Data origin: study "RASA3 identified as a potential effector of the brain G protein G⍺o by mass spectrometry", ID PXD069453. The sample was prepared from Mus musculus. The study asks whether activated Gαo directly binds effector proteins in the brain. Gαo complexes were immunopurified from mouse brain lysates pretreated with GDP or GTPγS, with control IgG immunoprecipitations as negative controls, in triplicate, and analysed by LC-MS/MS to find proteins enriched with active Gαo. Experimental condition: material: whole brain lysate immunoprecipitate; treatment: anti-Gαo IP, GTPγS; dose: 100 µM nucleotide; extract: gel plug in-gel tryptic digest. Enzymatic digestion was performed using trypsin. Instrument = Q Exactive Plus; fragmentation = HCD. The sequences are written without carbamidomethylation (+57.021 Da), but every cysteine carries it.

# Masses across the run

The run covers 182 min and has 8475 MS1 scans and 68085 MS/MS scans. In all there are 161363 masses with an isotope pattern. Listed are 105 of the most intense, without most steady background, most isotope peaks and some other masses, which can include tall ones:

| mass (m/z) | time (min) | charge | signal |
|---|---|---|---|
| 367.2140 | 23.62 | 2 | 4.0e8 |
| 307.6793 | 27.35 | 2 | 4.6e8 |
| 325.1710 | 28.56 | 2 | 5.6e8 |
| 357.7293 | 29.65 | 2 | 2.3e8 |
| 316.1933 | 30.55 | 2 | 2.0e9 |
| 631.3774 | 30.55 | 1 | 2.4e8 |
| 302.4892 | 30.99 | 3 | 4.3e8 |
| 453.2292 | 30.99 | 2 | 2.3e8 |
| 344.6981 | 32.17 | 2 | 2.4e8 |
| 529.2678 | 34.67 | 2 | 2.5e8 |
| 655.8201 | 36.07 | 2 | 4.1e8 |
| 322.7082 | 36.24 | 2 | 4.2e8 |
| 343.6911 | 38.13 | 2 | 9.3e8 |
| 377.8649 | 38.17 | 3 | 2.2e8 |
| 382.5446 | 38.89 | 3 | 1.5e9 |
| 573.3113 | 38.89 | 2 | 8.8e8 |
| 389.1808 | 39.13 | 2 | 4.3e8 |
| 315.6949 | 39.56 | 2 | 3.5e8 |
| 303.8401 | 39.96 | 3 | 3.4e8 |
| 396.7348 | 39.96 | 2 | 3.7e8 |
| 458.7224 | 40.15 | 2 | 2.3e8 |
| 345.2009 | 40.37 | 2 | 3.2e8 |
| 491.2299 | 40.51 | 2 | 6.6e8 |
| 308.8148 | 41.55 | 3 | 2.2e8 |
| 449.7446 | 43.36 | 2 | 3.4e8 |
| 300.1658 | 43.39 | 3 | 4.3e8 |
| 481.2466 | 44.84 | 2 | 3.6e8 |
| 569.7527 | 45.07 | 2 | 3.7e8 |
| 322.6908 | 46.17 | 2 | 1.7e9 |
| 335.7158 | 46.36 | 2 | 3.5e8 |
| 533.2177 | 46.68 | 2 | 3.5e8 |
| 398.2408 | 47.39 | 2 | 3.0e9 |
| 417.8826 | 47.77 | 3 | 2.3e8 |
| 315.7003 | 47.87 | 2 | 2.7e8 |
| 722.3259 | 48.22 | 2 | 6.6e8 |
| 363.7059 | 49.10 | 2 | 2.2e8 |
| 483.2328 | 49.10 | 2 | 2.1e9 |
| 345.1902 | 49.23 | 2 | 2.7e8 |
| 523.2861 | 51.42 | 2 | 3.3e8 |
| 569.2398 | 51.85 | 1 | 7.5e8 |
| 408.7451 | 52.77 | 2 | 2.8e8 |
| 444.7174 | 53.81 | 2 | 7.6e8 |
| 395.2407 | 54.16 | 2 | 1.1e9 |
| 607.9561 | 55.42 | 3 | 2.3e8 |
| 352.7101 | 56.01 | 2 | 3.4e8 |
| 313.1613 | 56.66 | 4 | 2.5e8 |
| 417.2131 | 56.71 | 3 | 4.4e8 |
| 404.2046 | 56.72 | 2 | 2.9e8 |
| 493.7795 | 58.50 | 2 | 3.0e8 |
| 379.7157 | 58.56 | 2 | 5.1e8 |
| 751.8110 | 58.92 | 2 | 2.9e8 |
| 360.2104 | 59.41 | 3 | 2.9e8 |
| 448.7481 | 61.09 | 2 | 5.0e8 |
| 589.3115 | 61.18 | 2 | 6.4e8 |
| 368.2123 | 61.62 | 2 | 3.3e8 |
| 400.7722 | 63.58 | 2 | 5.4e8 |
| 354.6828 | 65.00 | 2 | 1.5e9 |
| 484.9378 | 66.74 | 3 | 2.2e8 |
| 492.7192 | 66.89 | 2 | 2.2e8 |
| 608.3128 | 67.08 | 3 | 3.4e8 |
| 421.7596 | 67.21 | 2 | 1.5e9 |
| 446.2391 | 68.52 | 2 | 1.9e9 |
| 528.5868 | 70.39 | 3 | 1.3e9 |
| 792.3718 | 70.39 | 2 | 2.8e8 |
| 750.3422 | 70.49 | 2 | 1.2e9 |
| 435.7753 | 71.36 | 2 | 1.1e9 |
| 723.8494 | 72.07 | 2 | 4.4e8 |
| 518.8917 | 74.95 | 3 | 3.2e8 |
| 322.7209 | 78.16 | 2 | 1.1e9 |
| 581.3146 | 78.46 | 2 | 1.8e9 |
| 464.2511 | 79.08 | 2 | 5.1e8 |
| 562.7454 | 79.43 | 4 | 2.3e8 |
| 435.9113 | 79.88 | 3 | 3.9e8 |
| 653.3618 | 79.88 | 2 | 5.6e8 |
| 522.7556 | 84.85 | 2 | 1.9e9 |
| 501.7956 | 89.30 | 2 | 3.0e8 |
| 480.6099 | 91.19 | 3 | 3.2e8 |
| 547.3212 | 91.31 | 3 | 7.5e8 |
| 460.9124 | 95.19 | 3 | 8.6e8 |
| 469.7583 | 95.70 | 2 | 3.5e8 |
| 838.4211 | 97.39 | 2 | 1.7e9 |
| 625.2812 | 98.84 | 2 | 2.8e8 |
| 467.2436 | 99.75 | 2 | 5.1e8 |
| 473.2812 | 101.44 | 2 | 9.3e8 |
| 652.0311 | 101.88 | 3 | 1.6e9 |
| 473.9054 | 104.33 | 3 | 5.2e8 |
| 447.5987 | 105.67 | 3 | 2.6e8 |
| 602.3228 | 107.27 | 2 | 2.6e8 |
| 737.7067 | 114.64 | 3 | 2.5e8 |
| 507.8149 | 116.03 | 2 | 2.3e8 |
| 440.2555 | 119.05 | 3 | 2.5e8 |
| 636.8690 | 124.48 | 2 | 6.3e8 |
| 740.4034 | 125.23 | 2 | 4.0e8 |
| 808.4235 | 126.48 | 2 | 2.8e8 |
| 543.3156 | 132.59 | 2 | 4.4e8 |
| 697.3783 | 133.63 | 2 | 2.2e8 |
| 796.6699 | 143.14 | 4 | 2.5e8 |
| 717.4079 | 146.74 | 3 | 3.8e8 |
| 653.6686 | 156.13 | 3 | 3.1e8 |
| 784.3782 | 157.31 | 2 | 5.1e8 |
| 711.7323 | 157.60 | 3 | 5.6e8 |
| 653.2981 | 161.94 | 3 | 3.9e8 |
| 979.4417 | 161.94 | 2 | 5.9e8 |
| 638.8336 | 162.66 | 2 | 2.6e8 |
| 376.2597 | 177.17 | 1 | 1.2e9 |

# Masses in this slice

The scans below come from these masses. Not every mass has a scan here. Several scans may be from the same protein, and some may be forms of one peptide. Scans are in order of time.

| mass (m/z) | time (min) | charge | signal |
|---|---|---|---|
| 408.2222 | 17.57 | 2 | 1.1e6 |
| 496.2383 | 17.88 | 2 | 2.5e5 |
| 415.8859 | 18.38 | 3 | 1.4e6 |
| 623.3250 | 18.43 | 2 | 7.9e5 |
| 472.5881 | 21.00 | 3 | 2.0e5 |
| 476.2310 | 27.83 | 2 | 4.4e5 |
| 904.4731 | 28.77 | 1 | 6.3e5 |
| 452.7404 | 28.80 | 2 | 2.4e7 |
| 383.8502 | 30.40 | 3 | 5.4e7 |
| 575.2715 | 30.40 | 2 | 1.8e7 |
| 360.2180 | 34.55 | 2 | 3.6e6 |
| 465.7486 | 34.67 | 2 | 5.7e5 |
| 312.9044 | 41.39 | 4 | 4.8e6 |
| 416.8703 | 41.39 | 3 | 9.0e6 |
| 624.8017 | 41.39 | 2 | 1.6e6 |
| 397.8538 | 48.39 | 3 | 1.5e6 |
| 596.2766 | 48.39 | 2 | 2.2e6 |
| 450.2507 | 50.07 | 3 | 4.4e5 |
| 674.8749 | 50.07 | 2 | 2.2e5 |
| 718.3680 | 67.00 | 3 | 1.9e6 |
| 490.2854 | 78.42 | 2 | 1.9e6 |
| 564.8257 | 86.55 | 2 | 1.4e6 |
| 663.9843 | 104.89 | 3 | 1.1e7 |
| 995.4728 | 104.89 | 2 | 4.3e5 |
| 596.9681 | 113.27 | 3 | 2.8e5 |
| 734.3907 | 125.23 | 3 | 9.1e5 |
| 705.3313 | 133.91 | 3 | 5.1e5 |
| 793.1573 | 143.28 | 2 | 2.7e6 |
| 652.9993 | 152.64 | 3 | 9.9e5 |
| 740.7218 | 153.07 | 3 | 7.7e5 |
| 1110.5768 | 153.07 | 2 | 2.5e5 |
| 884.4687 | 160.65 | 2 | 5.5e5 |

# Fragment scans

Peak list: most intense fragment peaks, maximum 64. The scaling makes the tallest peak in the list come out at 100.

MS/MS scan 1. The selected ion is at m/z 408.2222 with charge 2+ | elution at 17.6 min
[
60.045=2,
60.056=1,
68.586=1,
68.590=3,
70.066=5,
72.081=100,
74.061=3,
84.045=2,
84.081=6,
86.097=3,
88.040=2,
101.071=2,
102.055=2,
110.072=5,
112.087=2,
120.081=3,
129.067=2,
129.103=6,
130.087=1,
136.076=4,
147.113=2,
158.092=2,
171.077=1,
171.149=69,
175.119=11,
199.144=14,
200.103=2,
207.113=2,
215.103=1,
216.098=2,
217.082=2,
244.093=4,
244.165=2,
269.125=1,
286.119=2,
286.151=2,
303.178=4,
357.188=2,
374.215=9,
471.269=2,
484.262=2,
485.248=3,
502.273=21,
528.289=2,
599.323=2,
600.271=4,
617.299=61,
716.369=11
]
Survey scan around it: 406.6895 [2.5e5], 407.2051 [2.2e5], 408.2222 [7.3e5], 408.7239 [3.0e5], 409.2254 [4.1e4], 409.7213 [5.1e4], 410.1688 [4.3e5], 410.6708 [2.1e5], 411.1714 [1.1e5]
Proposed sequence: VVDQAQR
ID confidence: 99%
Annotated peaks: {"imm. V": 72.081, "imm. Q-NH3": 84.045, "imm. D": 88.040, "imm. Q": 101.071, "imm. R-NH3": 112.087, "y1-NH3": 158.092, "a2": 171.149, "y1": 175.119, "b2": 199.144, "internal QA": 200.103, "internal VD": 215.103, "internal DQ-CO": 216.098, "internal DQ": 244.093, "y2-NH3": 286.151, "y2": 303.178, "y3-NH3": 357.188, "y3": 374.215, "y4-H2O": 484.262, "y4-NH3": 485.248, "y4": 502.273, "y5-NH3": 600.271, "y5": 617.299, "y6": 716.369}

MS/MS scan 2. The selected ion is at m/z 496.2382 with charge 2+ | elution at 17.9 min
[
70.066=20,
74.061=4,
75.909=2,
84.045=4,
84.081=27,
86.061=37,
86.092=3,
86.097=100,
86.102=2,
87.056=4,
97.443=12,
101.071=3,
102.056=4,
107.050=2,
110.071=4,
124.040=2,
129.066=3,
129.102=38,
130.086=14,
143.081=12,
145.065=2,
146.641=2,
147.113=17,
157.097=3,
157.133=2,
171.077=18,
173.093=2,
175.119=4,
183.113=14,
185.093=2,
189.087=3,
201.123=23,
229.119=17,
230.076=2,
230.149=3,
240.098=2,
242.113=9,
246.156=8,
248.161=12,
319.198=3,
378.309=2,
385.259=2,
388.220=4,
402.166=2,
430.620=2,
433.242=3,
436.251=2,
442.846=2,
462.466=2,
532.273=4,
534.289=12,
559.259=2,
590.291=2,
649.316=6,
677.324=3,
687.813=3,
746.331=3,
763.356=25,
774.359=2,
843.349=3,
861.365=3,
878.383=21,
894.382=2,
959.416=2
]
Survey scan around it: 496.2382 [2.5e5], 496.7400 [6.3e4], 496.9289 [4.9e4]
Proposed sequence: LDNDTNATK
ID confidence: 99%
Annotated peaks: {"imm. T": 74.061, "imm. K-NH3": 84.081, "imm. L/I": 86.097, "imm. N": 87.056, "y1-H2O": 129.102, "y1-NH3": 130.086, "y1": 147.113, "internal AT": 173.093, "a2": 201.123, "b2": 229.119, "internal DN": 230.076, "y2-H2O": 230.149, "y2": 248.161, "y3": 319.198, "y4": 433.242, "y5": 534.289, "y6": 649.316, "y7-NH3": 746.331, "y7": 763.356, "y8-NH3": 861.365, "y8": 878.383}

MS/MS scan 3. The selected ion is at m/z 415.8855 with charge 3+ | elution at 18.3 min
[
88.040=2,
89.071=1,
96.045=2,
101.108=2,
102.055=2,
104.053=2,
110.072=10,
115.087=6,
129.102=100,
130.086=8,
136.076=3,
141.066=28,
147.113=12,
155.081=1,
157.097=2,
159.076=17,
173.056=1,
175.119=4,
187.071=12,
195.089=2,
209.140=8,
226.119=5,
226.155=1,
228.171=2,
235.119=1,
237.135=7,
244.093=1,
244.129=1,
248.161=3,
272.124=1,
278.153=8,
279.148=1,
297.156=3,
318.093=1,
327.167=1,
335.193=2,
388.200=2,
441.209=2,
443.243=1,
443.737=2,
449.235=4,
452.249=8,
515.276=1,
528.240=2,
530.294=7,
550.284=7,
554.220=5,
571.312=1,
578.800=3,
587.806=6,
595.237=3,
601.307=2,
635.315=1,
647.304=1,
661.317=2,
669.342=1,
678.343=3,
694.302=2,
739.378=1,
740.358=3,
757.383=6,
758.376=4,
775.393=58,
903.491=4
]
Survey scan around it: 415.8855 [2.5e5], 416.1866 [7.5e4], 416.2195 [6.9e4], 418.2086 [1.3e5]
Proposed sequence: ADGVKPQTNSTK
ID confidence: 99%
Annotated peaks: {"imm. D": 88.040, "imm. K": 101.108, "y1-H2O": 129.102, "y1-NH3": 130.086, "y1": 147.113, "internal GV": 157.097, "a2": 159.076, "internal DG": 173.056, "b2": 187.071, "internal PQ": 226.119, "internal KP": 226.155, "internal VK": 228.171, "b3": 244.093, "y2": 248.161, "internal DGV": 272.124, "internal PQT": 327.167, "y3": 335.193, "y7++": 388.200, "internal PQTN": 441.209, "y8-H2O++": 443.243, "y8-NH3++": 443.737, "y4": 449.235, "y8++": 452.249, "internal PQTNS": 528.240, "y10++": 530.294, "y5": 550.284, "y11-H2O++": 578.800, "y11++": 587.806, "y6-NH3": 661.317, "y6": 678.343, "y7-H2O": 757.383, "y7": 775.393, "y8": 903.491}

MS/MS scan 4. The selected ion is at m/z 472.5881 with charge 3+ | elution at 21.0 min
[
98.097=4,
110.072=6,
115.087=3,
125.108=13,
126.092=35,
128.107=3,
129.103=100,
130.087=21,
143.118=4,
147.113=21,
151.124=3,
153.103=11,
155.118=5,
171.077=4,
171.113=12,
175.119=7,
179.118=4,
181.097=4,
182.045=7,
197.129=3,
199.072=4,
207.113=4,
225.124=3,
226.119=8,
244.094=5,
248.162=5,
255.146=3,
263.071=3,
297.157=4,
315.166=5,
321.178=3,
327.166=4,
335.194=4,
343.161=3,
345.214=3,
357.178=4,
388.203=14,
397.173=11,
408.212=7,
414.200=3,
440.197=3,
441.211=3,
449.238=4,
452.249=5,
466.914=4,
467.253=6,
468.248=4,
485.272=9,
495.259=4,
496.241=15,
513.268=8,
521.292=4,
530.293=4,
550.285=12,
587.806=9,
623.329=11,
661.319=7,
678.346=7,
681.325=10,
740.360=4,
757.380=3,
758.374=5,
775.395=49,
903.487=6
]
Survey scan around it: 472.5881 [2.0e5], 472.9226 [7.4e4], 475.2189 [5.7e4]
Compared with scan 3, the neutral mass is about 170.11 Da heavier. Recurring here: that scan's y5, y6, y7, y7++, y8, y8++, y10++ and y11++. Moved by the same mass: that scan's b2 to 357.178 (b3 here), b3 to 414.200 (b4 here).
Proposed sequence: [Acetyl]-KADGVKPQTNSTK
ID confidence: 90%
Annotated peaks: {"y1-H2O": 129.103, "y1-NH3": 130.087, "a1": 143.118, "y1": 147.113, "b1": 171.113, "y4++": 225.124, "internal PQ": 226.119, "internal ADG": 244.094, "y2": 248.162, "internal PQT": 327.166, "y3": 335.194, "internal ADGV": 343.161, "b3": 357.178, "y7++": 388.203, "b4-NH3": 397.173, "b4": 414.200, "internal PQTN": 441.211, "y4": 449.238, "y8++": 452.249, "precursor-NH3+++": 466.914, "precursor-NH3+++ isotope": 467.253, "a5": 485.272, "b5-H2O": 495.259, "b5-NH3": 496.241, "b5": 513.268, "y10-H2O++": 521.292, "y10++": 530.293, "y5": 550.285, "y11++": 587.806, "y12++": 623.329, "y6-NH3": 661.319, "y6": 678.346, "y7-H2O": 757.380, "y7-NH3": 758.374, "y7": 775.395, "y8": 903.487}

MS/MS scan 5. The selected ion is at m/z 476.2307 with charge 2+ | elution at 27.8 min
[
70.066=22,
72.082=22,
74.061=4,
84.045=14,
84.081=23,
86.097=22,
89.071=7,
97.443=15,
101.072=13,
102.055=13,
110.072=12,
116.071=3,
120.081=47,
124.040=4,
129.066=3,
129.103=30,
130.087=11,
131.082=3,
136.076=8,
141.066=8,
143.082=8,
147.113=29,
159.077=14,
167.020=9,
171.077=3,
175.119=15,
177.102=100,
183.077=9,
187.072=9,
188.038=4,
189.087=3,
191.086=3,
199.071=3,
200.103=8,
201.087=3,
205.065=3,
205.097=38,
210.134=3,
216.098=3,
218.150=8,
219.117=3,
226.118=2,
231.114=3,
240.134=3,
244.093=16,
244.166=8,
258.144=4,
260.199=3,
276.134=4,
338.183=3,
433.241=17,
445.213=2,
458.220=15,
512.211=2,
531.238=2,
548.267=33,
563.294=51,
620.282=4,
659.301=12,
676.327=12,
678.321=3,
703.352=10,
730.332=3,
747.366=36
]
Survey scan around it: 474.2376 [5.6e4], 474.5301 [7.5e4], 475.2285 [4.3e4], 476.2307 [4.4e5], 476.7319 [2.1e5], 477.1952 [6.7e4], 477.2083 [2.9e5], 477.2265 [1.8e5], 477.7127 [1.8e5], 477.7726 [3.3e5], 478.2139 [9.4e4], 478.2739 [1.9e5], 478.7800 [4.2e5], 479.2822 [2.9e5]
Proposed sequence: GFAQDSQAK
ID confidence: 99%
Annotated peaks: {"imm. Q-NH3": 84.045, "imm. K-NH3": 84.081, "imm. Q": 101.072, "imm. F": 120.081, "y1-H2O": 129.103, "y1-NH3": 130.087, "y1": 147.113, "a2": 177.102, "internal AQ": 200.103, "b2": 205.097, "internal SQ": 216.098, "y2": 218.150, "internal QD": 244.093, "b3": 276.134, "y4": 433.241, "y5-NH3": 531.238, "y5": 548.267, "y6-NH3": 659.301, "y6": 676.327, "y7-NH3": 730.332, "y7": 747.366}

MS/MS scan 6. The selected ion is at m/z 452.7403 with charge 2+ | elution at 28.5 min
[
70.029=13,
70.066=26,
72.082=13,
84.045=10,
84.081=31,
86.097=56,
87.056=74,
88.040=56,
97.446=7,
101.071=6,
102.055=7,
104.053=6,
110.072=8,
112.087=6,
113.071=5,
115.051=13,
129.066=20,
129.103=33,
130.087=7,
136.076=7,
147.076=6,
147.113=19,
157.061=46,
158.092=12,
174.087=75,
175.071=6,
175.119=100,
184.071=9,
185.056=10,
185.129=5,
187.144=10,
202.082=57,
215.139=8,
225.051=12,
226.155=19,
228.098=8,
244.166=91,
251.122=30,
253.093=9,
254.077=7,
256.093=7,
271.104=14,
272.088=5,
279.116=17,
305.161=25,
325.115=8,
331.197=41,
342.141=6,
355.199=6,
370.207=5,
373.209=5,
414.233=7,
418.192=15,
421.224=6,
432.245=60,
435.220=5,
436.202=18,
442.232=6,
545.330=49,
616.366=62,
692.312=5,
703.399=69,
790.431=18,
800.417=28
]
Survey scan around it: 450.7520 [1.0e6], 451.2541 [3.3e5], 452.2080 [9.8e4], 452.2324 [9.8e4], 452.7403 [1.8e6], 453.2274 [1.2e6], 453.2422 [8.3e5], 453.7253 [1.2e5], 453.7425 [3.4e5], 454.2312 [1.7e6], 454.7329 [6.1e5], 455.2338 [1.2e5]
Proposed sequence: NSSAITSPK
ID confidence: 99%
Annotated peaks: {"imm. P": 70.066, "imm. K-NH3": 84.081, "imm. L/I": 86.097, "a1": 87.056, "y1-H2O": 129.103, "y1-NH3": 130.087, "internal SS-CO": 147.076, "y1": 147.113, "internal SS-H2O": 157.061, "a2": 174.087, "internal SS": 175.071, "b2-H2O": 184.071, "b2-NH3": 185.056, "internal AI": 185.129, "internal IT-CO": 187.144, "b2": 202.082, "internal IT": 215.139, "y2-H2O": 226.155, "y2": 244.166, "b3-H2O": 271.104, "b3-NH3": 272.088, "y3": 331.197, "b4-H2O": 342.141, "internal SAIT": 373.209, "y4-H2O": 414.233, "y4": 432.245, "y5": 545.330, "y6": 616.366, "y7": 703.399, "y8": 790.431}

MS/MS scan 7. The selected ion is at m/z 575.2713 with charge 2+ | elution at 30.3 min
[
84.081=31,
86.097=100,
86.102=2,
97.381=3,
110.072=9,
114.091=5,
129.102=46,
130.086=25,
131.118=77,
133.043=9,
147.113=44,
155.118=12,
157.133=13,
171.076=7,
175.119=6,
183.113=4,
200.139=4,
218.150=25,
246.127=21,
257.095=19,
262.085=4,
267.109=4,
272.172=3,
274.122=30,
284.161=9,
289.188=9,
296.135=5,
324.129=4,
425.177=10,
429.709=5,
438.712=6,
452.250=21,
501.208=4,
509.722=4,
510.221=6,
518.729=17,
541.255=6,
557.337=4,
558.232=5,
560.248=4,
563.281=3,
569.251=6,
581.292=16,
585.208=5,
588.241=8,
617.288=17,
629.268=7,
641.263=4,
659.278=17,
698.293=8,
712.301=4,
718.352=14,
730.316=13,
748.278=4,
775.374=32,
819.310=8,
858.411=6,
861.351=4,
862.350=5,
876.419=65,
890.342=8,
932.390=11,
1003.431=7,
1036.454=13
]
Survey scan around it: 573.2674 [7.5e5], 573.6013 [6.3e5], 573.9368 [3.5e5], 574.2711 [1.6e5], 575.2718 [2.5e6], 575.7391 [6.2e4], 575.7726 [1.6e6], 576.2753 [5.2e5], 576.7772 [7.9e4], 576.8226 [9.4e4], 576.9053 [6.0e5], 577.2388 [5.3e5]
Proposed sequence: LCTGHEYAAK
ID confidence: 99%
Annotated peaks: {"imm. K-NH3": 84.081, "imm. L/I": 86.097, "imm. H": 110.072, "y1-H2O": 129.102, "y1-NH3": 130.086, "imm. C(cam)": 133.043, "y1": 147.113, "y2-H2O": 200.139, "y2": 218.150, "a2": 246.127, "internal CT": 262.085, "internal HE": 267.109, "b2": 274.122, "y3": 289.188, "internal TGH": 296.135, "internal GHE": 324.129, "internal TGHE": 425.177, "y8-H2O++": 429.709, "y8++": 438.712, "y4": 452.250, "internal HEYA": 501.208, "y9-H2O++": 509.722, "y9-NH3++": 510.221, "y9++": 518.729, "a5": 541.255, "y5-H2O": 563.281, "b5": 569.251, "y5": 581.292, "b6": 698.293, "y6": 718.352, "y7": 775.374, "y8-H2O": 858.411, "b7": 861.351, "y8": 876.419, "b8": 932.390, "b9": 1003.431, "y9": 1036.454}

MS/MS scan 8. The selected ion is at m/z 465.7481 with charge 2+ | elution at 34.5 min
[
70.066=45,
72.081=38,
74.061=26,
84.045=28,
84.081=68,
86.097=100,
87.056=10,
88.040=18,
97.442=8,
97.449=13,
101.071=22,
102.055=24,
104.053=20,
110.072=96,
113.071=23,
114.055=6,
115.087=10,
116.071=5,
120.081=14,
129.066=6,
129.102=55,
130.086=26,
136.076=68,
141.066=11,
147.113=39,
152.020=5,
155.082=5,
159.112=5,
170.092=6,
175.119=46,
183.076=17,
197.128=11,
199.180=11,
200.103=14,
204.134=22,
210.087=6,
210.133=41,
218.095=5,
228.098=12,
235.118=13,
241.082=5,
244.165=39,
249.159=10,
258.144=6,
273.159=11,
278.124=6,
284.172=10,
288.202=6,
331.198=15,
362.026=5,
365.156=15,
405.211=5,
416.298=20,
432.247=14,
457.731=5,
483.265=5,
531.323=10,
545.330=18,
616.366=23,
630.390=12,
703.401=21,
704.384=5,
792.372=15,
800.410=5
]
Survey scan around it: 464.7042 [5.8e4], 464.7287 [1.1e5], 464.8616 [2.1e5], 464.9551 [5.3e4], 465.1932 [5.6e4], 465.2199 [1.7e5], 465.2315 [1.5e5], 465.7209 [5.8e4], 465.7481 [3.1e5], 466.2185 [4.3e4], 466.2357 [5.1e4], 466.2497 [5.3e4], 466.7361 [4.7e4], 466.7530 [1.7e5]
Against scan 6, the neutral mass is about 26.02 Da heavier. Shared peaks include that scan's y1, y2, y3, y4, y5, y6 and y7. Shifted by that mass: scan 6's b2 to 228.098.
Proposed sequence: [Delta:H(2)C(2)]-NSSAITSPK
ID confidence: 85%
Annotated peaks: {"imm. P": 70.066, "imm. T": 74.061, "imm. K-NH3": 84.081, "imm. L/I": 86.097, "imm. N": 87.056, "a1": 113.071, "y1-H2O": 129.102, "y1-NH3": 130.086, "b1": 141.066, "y1": 147.113, "a2": 200.103, "b2-H2O": 210.087, "b2": 228.098, "y2": 244.165, "y3": 331.198, "y4": 432.247, "y5": 545.330, "y6": 616.366, "y7": 703.401}

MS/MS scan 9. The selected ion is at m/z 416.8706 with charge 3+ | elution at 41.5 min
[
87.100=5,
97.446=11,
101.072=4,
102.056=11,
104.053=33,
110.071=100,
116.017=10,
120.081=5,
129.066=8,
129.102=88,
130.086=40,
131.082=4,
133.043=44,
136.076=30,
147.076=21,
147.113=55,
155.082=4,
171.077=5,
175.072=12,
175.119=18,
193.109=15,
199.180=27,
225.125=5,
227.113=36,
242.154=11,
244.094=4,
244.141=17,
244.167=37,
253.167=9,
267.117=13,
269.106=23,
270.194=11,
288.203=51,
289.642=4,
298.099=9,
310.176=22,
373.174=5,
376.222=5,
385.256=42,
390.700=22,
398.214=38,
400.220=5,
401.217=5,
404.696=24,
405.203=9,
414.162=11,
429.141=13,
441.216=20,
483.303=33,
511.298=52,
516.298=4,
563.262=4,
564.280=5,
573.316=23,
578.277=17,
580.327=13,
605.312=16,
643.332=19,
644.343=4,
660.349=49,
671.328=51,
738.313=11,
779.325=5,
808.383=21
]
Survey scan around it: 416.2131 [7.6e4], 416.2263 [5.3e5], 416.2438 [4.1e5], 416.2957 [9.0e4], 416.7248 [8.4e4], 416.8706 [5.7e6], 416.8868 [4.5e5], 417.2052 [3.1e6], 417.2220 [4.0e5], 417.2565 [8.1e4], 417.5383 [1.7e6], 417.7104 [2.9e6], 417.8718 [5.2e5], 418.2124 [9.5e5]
Proposed sequence: SRPGLCHMYK
ID confidence: 99%
Annotated peaks: {"imm. M": 104.053, "imm. H": 110.071, "y1-H2O": 129.102, "y1-NH3": 130.086, "imm. C(cam)": 133.043, "imm. Y": 136.076, "y2-NH3++": 147.076, "y1": 147.113, "internal PG": 155.082, "b2-NH3": 227.113, "b2": 244.141, "internal HM": 269.106, "y4++": 289.642, "internal CH": 298.099, "y2": 310.176, "b4": 398.214, "b7++": 404.696, "y3": 441.216, "a5": 483.303, "b5": 511.298, "y4": 578.277, "a6": 643.332, "b6": 671.328, "y5": 738.313, "b7": 808.383}

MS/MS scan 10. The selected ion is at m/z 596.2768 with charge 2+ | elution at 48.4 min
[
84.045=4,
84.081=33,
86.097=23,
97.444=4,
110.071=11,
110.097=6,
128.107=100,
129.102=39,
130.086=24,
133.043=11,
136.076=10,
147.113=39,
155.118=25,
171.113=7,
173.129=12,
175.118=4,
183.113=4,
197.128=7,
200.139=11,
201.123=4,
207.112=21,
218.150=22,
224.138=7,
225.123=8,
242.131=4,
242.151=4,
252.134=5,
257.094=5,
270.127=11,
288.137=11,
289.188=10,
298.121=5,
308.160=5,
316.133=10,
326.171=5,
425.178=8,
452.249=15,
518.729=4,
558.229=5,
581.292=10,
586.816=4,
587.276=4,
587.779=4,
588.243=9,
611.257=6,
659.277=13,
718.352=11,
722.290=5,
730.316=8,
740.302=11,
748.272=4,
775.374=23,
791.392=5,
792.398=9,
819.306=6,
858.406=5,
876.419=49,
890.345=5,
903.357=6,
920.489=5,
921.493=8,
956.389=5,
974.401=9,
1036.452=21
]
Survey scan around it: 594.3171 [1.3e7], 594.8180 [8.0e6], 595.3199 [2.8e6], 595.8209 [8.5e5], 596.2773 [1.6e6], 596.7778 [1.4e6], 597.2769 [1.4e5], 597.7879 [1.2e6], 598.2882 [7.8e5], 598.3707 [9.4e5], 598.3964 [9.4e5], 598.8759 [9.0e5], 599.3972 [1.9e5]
Against scan 7, the neutral mass is about 42.01 Da heavier. Shared peaks include that scan's y3, y4, y5, y6, y7, y8, y9 and y9++. Shifted by that mass: scan 7's b2 to 316.133, b5 to 611.257, b6 to 740.302, b7 to 903.357, b8 to 974.401.
Proposed sequence: [Acetyl]-LCTGHEYAAK
ID confidence: 85%
Annotated peaks: {"imm. E-H2O": 84.045, "imm. K-NH3": 84.081, "imm. L/I": 86.097, "imm. H": 110.071, "a1": 128.107, "y1-H2O": 129.102, "y1-NH3": 130.086, "imm. C(cam)": 133.043, "imm. Y": 136.076, "y1": 147.113, "y2-H2O": 200.139, "y2-NH3": 201.123, "y2": 218.150, "a2": 288.137, "y3": 289.188, "b2-H2O": 298.121, "b2": 316.133, "internal TGHE": 425.178, "y4": 452.249, "y9++": 518.729, "y5": 581.292, "precursor-H2O++": 587.276, "precursor-H2O++ isotope": 587.779, "b5": 611.257, "y6": 718.352, "b6-H2O": 722.290, "b6": 740.302, "y7": 775.374, "y8-H2O": 858.406, "y8": 876.419, "b7": 903.357, "b8-H2O": 956.389, "b8": 974.401, "y9": 1036.452}

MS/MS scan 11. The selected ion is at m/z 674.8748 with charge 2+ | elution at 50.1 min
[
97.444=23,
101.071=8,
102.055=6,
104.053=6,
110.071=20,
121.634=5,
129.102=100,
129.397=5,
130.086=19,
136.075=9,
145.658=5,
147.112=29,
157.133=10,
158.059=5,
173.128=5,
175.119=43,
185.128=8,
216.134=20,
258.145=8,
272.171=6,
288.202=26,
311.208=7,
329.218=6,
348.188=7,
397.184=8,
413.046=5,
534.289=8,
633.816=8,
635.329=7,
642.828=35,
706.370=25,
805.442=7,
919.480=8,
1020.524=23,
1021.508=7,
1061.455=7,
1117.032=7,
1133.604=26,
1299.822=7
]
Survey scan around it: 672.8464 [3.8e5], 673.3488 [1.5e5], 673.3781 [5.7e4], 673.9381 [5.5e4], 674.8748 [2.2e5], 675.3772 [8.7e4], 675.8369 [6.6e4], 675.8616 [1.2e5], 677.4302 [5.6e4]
Proposed sequence: SKLTNVATSVSNK
ID confidence: 99%
Annotated peaks: {"y1-H2O": 129.102, "y1-NH3": 130.086, "y1": 147.112, "b2": 216.134, "b3-H2O": 311.208, "b3": 329.218, "y3": 348.188, "y5": 534.289, "y6": 635.329, "y7": 706.370, "y8": 805.442, "y9": 919.480, "y10": 1020.524, "y11": 1133.604}

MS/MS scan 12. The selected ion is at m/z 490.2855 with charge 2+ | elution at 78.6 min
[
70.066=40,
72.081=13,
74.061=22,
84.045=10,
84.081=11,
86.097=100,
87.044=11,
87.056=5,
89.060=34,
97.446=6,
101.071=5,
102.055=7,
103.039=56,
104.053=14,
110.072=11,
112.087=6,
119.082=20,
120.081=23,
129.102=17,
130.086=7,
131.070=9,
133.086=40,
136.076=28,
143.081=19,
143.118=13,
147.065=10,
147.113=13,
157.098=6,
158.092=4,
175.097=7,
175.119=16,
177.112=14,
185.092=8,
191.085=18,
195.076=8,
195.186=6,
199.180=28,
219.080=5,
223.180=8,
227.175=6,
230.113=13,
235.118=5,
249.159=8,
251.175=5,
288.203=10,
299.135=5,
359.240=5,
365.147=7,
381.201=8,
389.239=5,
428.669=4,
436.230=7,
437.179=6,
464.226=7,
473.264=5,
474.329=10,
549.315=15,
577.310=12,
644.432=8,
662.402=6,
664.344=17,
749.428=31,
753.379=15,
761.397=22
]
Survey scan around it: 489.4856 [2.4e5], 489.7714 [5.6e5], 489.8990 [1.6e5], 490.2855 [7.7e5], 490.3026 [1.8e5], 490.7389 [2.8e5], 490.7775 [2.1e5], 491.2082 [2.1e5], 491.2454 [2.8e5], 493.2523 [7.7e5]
Proposed sequence: none found

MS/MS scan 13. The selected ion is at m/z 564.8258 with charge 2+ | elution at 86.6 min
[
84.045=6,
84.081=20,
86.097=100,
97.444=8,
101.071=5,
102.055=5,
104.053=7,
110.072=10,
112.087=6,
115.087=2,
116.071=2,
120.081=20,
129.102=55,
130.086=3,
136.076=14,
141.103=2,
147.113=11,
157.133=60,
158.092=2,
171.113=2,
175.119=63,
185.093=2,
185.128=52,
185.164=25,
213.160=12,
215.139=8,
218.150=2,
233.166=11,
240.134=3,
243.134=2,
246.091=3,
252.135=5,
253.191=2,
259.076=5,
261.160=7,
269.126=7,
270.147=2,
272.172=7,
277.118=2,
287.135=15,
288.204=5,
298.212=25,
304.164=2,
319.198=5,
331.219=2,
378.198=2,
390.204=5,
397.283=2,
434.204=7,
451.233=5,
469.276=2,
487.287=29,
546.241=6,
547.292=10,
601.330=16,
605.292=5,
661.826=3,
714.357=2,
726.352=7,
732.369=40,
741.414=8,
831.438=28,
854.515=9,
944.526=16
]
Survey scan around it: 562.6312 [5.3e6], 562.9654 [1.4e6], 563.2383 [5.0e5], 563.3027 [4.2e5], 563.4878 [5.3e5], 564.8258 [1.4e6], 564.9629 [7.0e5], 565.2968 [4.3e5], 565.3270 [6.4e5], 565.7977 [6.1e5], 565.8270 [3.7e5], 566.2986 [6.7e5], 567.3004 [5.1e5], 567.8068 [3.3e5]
Proposed sequence: AILVMNPATAK
ID confidence: 99%
Annotated peaks: {"imm. K-NH3": 84.081, "imm. L/I": 86.097, "imm. M": 104.053, "y1-H2O": 129.102, "y1-NH3": 130.086, "y1": 147.113, "a2": 157.133, "b2": 185.128, "internal LV-CO": 185.164, "internal LV": 213.160, "y2": 218.150, "internal MN": 246.091, "internal PAT-H2O": 252.135, "internal PAT": 270.147, "b3": 298.212, "y3": 319.198, "b4": 397.283, "y5-H2O": 469.276, "y5": 487.287, "y6": 601.330, "y7-H2O": 714.357, "y7": 732.369, "y8": 831.438, "y9": 944.526}

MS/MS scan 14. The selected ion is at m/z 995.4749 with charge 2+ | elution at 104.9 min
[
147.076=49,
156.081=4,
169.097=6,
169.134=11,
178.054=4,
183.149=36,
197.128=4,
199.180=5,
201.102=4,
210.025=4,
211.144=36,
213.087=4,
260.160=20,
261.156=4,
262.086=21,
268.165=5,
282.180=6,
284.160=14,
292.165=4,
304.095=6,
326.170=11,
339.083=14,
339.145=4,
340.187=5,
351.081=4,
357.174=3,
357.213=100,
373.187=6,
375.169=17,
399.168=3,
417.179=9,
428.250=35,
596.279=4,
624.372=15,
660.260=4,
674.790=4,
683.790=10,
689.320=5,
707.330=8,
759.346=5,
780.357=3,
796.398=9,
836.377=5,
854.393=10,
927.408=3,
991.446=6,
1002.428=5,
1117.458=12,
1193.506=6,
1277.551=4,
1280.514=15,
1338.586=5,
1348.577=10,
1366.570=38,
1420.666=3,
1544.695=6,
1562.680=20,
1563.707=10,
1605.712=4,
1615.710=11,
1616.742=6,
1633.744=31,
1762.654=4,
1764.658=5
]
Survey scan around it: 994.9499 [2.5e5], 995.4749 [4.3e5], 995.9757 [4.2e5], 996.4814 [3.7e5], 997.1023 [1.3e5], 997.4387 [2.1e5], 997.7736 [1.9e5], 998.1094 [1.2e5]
Proposed sequence: [Acetyl]-WQNVHFHCSGAPVAPLQ
ID confidence: 90%
Annotated peaks: {"y1": 147.076, "internal AP": 169.097, "internal PV-CO": 169.134, "internal PL-CO": 183.149, "internal PV": 197.128, "a1": 201.102, "internal PL": 211.144, "y2": 260.160, "internal APV": 268.165, "internal APL": 282.180, "b2-H2O": 339.145, "y3-NH3": 340.187, "y3": 357.213, "y4": 428.250, "y6": 624.372, "b11-H2O++": 674.790, "b11++": 683.790, "b5-H2O": 689.320, "b5": 707.330, "b6-H2O": 836.377, "b6": 854.393, "b7": 991.446, "b11-H2O": 1348.577, "b11": 1366.570, "y13": 1420.666, "b13-H2O": 1544.695, "b13": 1562.680, "b14-H2O": 1615.710, "y15-NH3": 1616.742, "b14": 1633.744}

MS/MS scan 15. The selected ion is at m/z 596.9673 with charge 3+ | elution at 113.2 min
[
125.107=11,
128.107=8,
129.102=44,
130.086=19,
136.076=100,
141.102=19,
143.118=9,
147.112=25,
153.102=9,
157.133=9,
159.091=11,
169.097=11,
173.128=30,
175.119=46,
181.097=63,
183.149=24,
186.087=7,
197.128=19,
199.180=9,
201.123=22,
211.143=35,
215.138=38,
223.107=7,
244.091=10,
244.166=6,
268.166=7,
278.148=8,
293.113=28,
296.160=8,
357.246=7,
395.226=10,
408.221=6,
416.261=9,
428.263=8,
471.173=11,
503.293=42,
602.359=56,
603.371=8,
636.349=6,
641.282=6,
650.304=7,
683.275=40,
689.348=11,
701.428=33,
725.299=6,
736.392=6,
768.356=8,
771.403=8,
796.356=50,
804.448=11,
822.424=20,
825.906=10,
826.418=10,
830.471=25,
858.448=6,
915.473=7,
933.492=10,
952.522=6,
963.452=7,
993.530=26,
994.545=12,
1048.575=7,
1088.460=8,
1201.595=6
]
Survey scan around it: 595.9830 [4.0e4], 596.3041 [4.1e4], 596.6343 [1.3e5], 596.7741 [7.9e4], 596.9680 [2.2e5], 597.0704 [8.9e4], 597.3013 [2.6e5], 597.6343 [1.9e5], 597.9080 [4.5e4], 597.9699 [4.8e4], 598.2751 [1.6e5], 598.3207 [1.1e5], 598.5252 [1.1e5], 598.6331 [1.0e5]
Proposed sequence: GHSSAGDAIYEVVSLQR
ID confidence: 99%
Annotated peaks: {"imm. Y": 136.076, "y1": 175.119, "internal AGD": 244.091, "y3": 416.261, "y4": 503.293, "y5": 602.359, "b8": 683.275, "y6": 701.428, "a9": 768.356, "b9": 796.356, "y7": 830.471, "y8": 993.530, "b11": 1088.460}

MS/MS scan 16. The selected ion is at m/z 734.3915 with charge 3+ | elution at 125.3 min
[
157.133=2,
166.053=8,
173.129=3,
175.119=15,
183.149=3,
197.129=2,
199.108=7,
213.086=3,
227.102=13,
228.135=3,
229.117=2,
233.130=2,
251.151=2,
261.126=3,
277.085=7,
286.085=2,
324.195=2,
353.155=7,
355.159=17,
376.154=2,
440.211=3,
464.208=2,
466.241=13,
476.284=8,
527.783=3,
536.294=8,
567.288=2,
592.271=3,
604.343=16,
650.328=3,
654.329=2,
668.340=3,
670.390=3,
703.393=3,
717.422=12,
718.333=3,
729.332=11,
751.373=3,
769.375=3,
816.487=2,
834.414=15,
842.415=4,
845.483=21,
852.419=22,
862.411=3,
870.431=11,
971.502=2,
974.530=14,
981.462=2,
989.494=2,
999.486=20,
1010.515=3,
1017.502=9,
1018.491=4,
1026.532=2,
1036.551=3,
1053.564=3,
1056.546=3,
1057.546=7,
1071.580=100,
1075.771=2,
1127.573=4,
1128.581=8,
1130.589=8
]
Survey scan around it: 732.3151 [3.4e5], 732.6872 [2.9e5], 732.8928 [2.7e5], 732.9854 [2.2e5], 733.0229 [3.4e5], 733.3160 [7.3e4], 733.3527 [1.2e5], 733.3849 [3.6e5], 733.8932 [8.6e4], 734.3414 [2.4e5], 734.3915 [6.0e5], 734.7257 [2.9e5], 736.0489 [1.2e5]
Proposed sequence: NTHITTTTFIPEQIQTLSR
ID confidence: 99%
Annotated peaks: {"y1": 175.119, "internal PE-CO": 199.108, "internal PE": 227.102, "internal HI": 251.151, "b3": 353.155, "internal PEQ": 355.159, "b4": 466.241, "y4": 476.284, "y9-NH3++": 527.783, "y9++": 536.294, "b5": 567.288, "y5": 604.343, "b6-H2O": 650.328, "b6": 668.340, "y6": 717.422, "b7-H2O": 751.373, "b7": 769.375, "y7": 845.483, "b8-H2O": 852.419, "b8": 870.431, "y8": 974.530, "b9-H2O": 999.486, "b9": 1017.502, "y9-H2O": 1053.564, "y9": 1071.580, "b10": 1130.589}

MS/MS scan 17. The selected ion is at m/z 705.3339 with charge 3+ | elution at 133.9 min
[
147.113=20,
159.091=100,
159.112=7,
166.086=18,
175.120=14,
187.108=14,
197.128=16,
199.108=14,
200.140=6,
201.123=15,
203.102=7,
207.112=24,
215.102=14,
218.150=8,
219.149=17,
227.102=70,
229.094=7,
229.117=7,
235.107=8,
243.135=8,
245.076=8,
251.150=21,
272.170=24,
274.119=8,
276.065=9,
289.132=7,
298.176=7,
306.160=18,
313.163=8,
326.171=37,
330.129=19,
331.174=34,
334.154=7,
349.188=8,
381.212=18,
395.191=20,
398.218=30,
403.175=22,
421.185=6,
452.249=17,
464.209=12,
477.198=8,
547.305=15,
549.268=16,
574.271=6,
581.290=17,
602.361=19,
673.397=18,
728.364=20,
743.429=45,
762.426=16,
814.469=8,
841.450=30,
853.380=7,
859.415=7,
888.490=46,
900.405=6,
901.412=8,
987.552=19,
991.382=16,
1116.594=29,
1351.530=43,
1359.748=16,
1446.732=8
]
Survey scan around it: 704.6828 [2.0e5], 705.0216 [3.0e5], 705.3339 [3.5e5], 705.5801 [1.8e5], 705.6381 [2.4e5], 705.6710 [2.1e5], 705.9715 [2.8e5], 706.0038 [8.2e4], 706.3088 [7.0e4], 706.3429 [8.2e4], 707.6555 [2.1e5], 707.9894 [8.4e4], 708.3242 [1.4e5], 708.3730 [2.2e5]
Proposed sequence: TTEQ[Deamidated]LIEAVNNGDFEAYAK
ID confidence: 65%
Close rivals: TTEQLIEAVNN[Deamidated]GDFEAYAK (15%)
The doubt is over which residue is modified.
Annotated peaks, taking the likeliest candidate: {"y1": 147.113, "y2-H2O": 200.140, "y2-NH3": 201.123, "b2": 203.102, "y2": 218.150, "y3": 381.212, "y4": 452.249, "b5": 574.271, "y5": 581.290, "y6": 728.364, "y8": 900.405}

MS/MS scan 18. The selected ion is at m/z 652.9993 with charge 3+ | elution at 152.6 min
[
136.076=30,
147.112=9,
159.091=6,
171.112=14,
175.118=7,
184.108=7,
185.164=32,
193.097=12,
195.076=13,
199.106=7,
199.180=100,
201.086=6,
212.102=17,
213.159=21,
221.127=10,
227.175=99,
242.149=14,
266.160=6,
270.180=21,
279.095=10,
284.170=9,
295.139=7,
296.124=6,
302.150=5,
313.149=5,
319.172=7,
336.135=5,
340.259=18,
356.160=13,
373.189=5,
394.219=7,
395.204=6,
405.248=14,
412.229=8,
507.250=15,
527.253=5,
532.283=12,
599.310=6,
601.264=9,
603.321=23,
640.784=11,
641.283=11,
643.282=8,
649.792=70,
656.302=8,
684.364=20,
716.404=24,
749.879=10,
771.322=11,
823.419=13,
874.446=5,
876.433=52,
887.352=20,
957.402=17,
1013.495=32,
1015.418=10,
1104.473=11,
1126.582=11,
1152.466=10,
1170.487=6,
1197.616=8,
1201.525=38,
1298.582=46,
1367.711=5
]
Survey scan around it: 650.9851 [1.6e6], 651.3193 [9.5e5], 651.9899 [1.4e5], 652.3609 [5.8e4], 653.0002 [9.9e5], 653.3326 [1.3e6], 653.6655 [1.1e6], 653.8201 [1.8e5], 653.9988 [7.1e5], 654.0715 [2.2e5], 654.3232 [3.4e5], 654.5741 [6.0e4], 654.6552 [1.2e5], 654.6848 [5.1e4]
Proposed sequence: ILLVGYPPFWDEDQHK
ID confidence: 99%
Annotated peaks: {"imm. Y": 136.076, "y1": 147.112, "imm. W": 159.091, "internal LV-CO": 185.164, "a2": 199.180, "internal LV": 213.159, "b2": 227.175, "y2-H2O": 266.160, "internal LVG": 270.180, "y2": 284.170, "b3": 340.259, "y3-H2O": 394.219, "y3-NH3": 395.204, "y3": 412.229, "y4": 527.253, "y9++": 601.264, "y10-H2O++": 640.784, "y10-NH3++": 641.283, "internal PPFWD": 643.282, "y10++": 649.792, "y5": 656.302, "y6": 771.322, "y7": 957.402, "y8": 1104.473, "y9": 1201.525, "y10": 1298.582}

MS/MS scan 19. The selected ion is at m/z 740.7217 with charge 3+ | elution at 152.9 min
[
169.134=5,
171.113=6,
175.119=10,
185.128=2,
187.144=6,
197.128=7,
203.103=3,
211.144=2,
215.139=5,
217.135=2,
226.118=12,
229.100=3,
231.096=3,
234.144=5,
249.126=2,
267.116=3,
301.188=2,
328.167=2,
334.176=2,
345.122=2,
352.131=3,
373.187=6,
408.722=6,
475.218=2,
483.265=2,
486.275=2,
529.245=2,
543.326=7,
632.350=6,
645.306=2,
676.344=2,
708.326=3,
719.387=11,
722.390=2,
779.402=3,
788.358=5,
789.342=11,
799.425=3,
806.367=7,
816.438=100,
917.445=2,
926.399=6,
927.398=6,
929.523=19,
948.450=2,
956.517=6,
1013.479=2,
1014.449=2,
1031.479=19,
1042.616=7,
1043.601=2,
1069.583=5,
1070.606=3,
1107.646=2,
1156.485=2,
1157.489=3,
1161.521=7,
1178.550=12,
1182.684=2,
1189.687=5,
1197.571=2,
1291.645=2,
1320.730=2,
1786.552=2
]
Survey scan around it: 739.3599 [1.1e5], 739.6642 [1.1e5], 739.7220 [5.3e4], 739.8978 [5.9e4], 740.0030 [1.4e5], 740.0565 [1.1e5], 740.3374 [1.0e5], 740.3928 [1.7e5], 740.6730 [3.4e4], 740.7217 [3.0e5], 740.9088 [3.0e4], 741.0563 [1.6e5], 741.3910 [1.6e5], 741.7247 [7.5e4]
Proposed sequence: LGYAGNTEPQFIIPSCIAIR
ID confidence: 99%
Annotated peaks: {"b2": 171.113, "y1": 175.119, "internal IA": 185.128, "internal TE-CO": 203.103, "internal IP": 211.144, "internal PQ": 226.118, "internal TE": 231.096, "b3": 334.176, "internal PSC": 345.122, "internal PQF": 373.187, "y7++": 408.722, "internal PSCIA": 529.245, "y5": 632.350, "y6": 719.387, "b8-H2O": 788.358, "b8-NH3": 789.342, "b8": 806.367, "y7": 816.438, "y8": 929.523, "b10-NH3": 1014.449, "b10": 1031.479, "y9": 1042.616, "b11-NH3": 1161.521, "b11": 1178.550}

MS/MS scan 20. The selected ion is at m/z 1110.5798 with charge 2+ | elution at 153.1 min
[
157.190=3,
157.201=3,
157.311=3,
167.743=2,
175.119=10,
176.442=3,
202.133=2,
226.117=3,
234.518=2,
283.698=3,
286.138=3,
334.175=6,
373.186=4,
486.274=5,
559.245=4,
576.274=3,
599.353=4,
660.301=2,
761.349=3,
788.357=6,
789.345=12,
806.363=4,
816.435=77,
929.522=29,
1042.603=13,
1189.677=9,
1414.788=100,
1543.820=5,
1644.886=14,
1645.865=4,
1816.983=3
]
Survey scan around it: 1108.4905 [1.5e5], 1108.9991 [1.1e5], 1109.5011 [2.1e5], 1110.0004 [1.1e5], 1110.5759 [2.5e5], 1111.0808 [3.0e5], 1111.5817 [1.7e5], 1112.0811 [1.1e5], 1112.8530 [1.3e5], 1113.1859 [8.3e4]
Same neutral mass as scan 19, in a different charge state and at about the same time. Shared peaks include scan 19's b3, b8, y1, y7, y8 and y9.
Proposed sequence: LGYAGNTEPQFIIPSCIAIR
ID confidence: 90%
Annotated peaks: {"y1": 175.119, "internal PQ": 226.117, "b3": 334.175, "internal PQF": 373.186, "internal PQFI": 486.274, "b6-NH3": 559.245, "b6": 576.274, "internal PQFII": 599.353, "b7-NH3": 660.301, "b8-H2O": 788.357, "b8-NH3": 789.345, "b8": 806.363, "y7": 816.435, "y8": 929.522, "y9": 1042.603, "y10": 1189.677, "y12": 1414.788, "y13": 1543.820, "y14": 1644.886}

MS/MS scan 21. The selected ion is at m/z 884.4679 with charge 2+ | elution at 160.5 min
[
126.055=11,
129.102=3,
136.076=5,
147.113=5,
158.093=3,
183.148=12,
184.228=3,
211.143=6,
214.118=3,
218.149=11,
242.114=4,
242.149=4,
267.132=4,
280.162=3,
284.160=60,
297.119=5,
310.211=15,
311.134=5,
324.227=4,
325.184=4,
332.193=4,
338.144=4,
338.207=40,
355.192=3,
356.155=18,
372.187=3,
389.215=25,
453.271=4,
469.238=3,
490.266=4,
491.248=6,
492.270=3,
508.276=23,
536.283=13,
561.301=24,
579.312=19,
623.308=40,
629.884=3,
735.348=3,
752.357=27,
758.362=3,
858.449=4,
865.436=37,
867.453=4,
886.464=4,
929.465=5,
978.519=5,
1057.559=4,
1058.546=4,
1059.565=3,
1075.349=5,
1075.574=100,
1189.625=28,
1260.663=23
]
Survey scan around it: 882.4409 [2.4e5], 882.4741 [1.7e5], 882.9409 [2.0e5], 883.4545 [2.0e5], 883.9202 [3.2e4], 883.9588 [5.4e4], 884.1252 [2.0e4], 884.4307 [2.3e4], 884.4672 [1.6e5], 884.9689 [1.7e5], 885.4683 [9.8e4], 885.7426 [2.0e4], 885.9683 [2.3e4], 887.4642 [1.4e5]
Proposed sequence: FVKERIEIEQNYAK at M+1
ID confidence: 35%
Annotated peaks: {"y1-H2O": 129.102, "imm. Y": 136.076, "y1": 147.113, "y2": 218.149, "y5": 623.308, "y6": 752.357, "y7": 865.436}

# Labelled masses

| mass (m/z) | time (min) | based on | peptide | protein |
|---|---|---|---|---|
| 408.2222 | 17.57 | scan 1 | VVDQAQR | Actr3b |
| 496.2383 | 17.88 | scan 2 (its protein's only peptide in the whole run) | LDNDTNATK | Fnbp1l (rests on one peptide) |
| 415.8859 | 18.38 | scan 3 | ADGVKPQTNSTK | Camk2b |
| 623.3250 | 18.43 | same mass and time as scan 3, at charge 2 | ADGVKPQTNSTK | Camk2b |
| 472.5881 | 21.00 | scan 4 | [Acetyl]-KADGVKPQTNSTK | Camk2b |
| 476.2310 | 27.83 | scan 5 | GFAQDSQAK | C2cd4c |
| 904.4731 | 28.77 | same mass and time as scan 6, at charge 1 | NSSAITSPK | Camk2b |
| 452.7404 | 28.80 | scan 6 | NSSAITSPK | Camk2b |
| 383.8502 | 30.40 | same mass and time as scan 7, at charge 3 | LCTGHEYAAK | Camk2b |
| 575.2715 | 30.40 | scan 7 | LCTGHEYAAK | Camk2b |
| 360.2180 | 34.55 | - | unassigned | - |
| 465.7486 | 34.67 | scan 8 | [Delta:H(2)C(2)]-NSSAITSPK | Camk2b |
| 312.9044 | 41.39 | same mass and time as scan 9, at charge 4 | SRPGLCHMYK | Mbp |
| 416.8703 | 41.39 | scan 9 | SRPGLCHMYK | Mbp |
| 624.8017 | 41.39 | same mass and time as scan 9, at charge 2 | SRPGLCHMYK | Mbp |
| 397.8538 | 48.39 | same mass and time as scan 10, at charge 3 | [Acetyl]-LCTGHEYAAK | Camk2b |
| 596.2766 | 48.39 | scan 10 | [Acetyl]-LCTGHEYAAK | Camk2b |
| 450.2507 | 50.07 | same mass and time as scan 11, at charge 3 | SKLTNVATSVSNK | Slc32a1 |
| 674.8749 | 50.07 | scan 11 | SKLTNVATSVSNK | Slc32a1 |
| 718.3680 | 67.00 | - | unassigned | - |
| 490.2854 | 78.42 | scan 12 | unassigned | - |
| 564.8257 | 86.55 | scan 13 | AILVMNPATAK | Grid2 |
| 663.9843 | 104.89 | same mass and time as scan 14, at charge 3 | [Acetyl]-WQNVHFHCSGAPVAPLQ | Camk2b |
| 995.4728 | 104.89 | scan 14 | [Acetyl]-WQNVHFHCSGAPVAPLQ | Camk2b |
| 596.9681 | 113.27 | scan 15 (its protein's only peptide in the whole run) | GHSSAGDAIYEVVSLQR | Rabgap1l (rests on one peptide) |
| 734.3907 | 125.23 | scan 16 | NTHITTTTFIPEQIQTLSR | Grid2 |
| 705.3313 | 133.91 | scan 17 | TTEQ[Deamidated]LIEAVNNGDFEAYAK (uncertain) | Camk2b, if the peptide is right |
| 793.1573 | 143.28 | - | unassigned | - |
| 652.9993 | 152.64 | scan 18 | ILLVGYPPFWDEDQHK | Camk2b (or a close relative) |
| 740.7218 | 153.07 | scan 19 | LGYAGNTEPQFIIPSCIAIR | Actr3b |
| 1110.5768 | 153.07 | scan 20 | LGYAGNTEPQFIIPSCIAIR | Actr3b |
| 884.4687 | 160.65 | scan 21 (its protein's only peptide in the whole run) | FVKERIEIEQNYAK at M+1 (only a guess) | Fnbp1l, if the peptide is right (rests on one peptide) |

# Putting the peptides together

- Scans 1, 19 and 20: 2 peptides of Actin-related protein 3B (Actr3b, Q641P0). These scans cover residues 19-38 and 43-49 of its 418 residues.
- Scans 3, 4, 6, 7, 8, 10, 14 and 18: 6 peptides of Calcium/calmodulin-dependent protein kinase type II subunit beta (Camk2b, P28652). These scans cover residues 34-43, 206-221, 348-369 and 526-542 of its 542 residues. 1 of the peptides could also come from a close relative. Scan 17 may belong here too.
- Scans 13 and 16: 2 peptides of Glutamate receptor ionotropic, delta-2 (Grid2, Q61625). These scans cover residues 230-240 and 924-942 of its 1007 residues.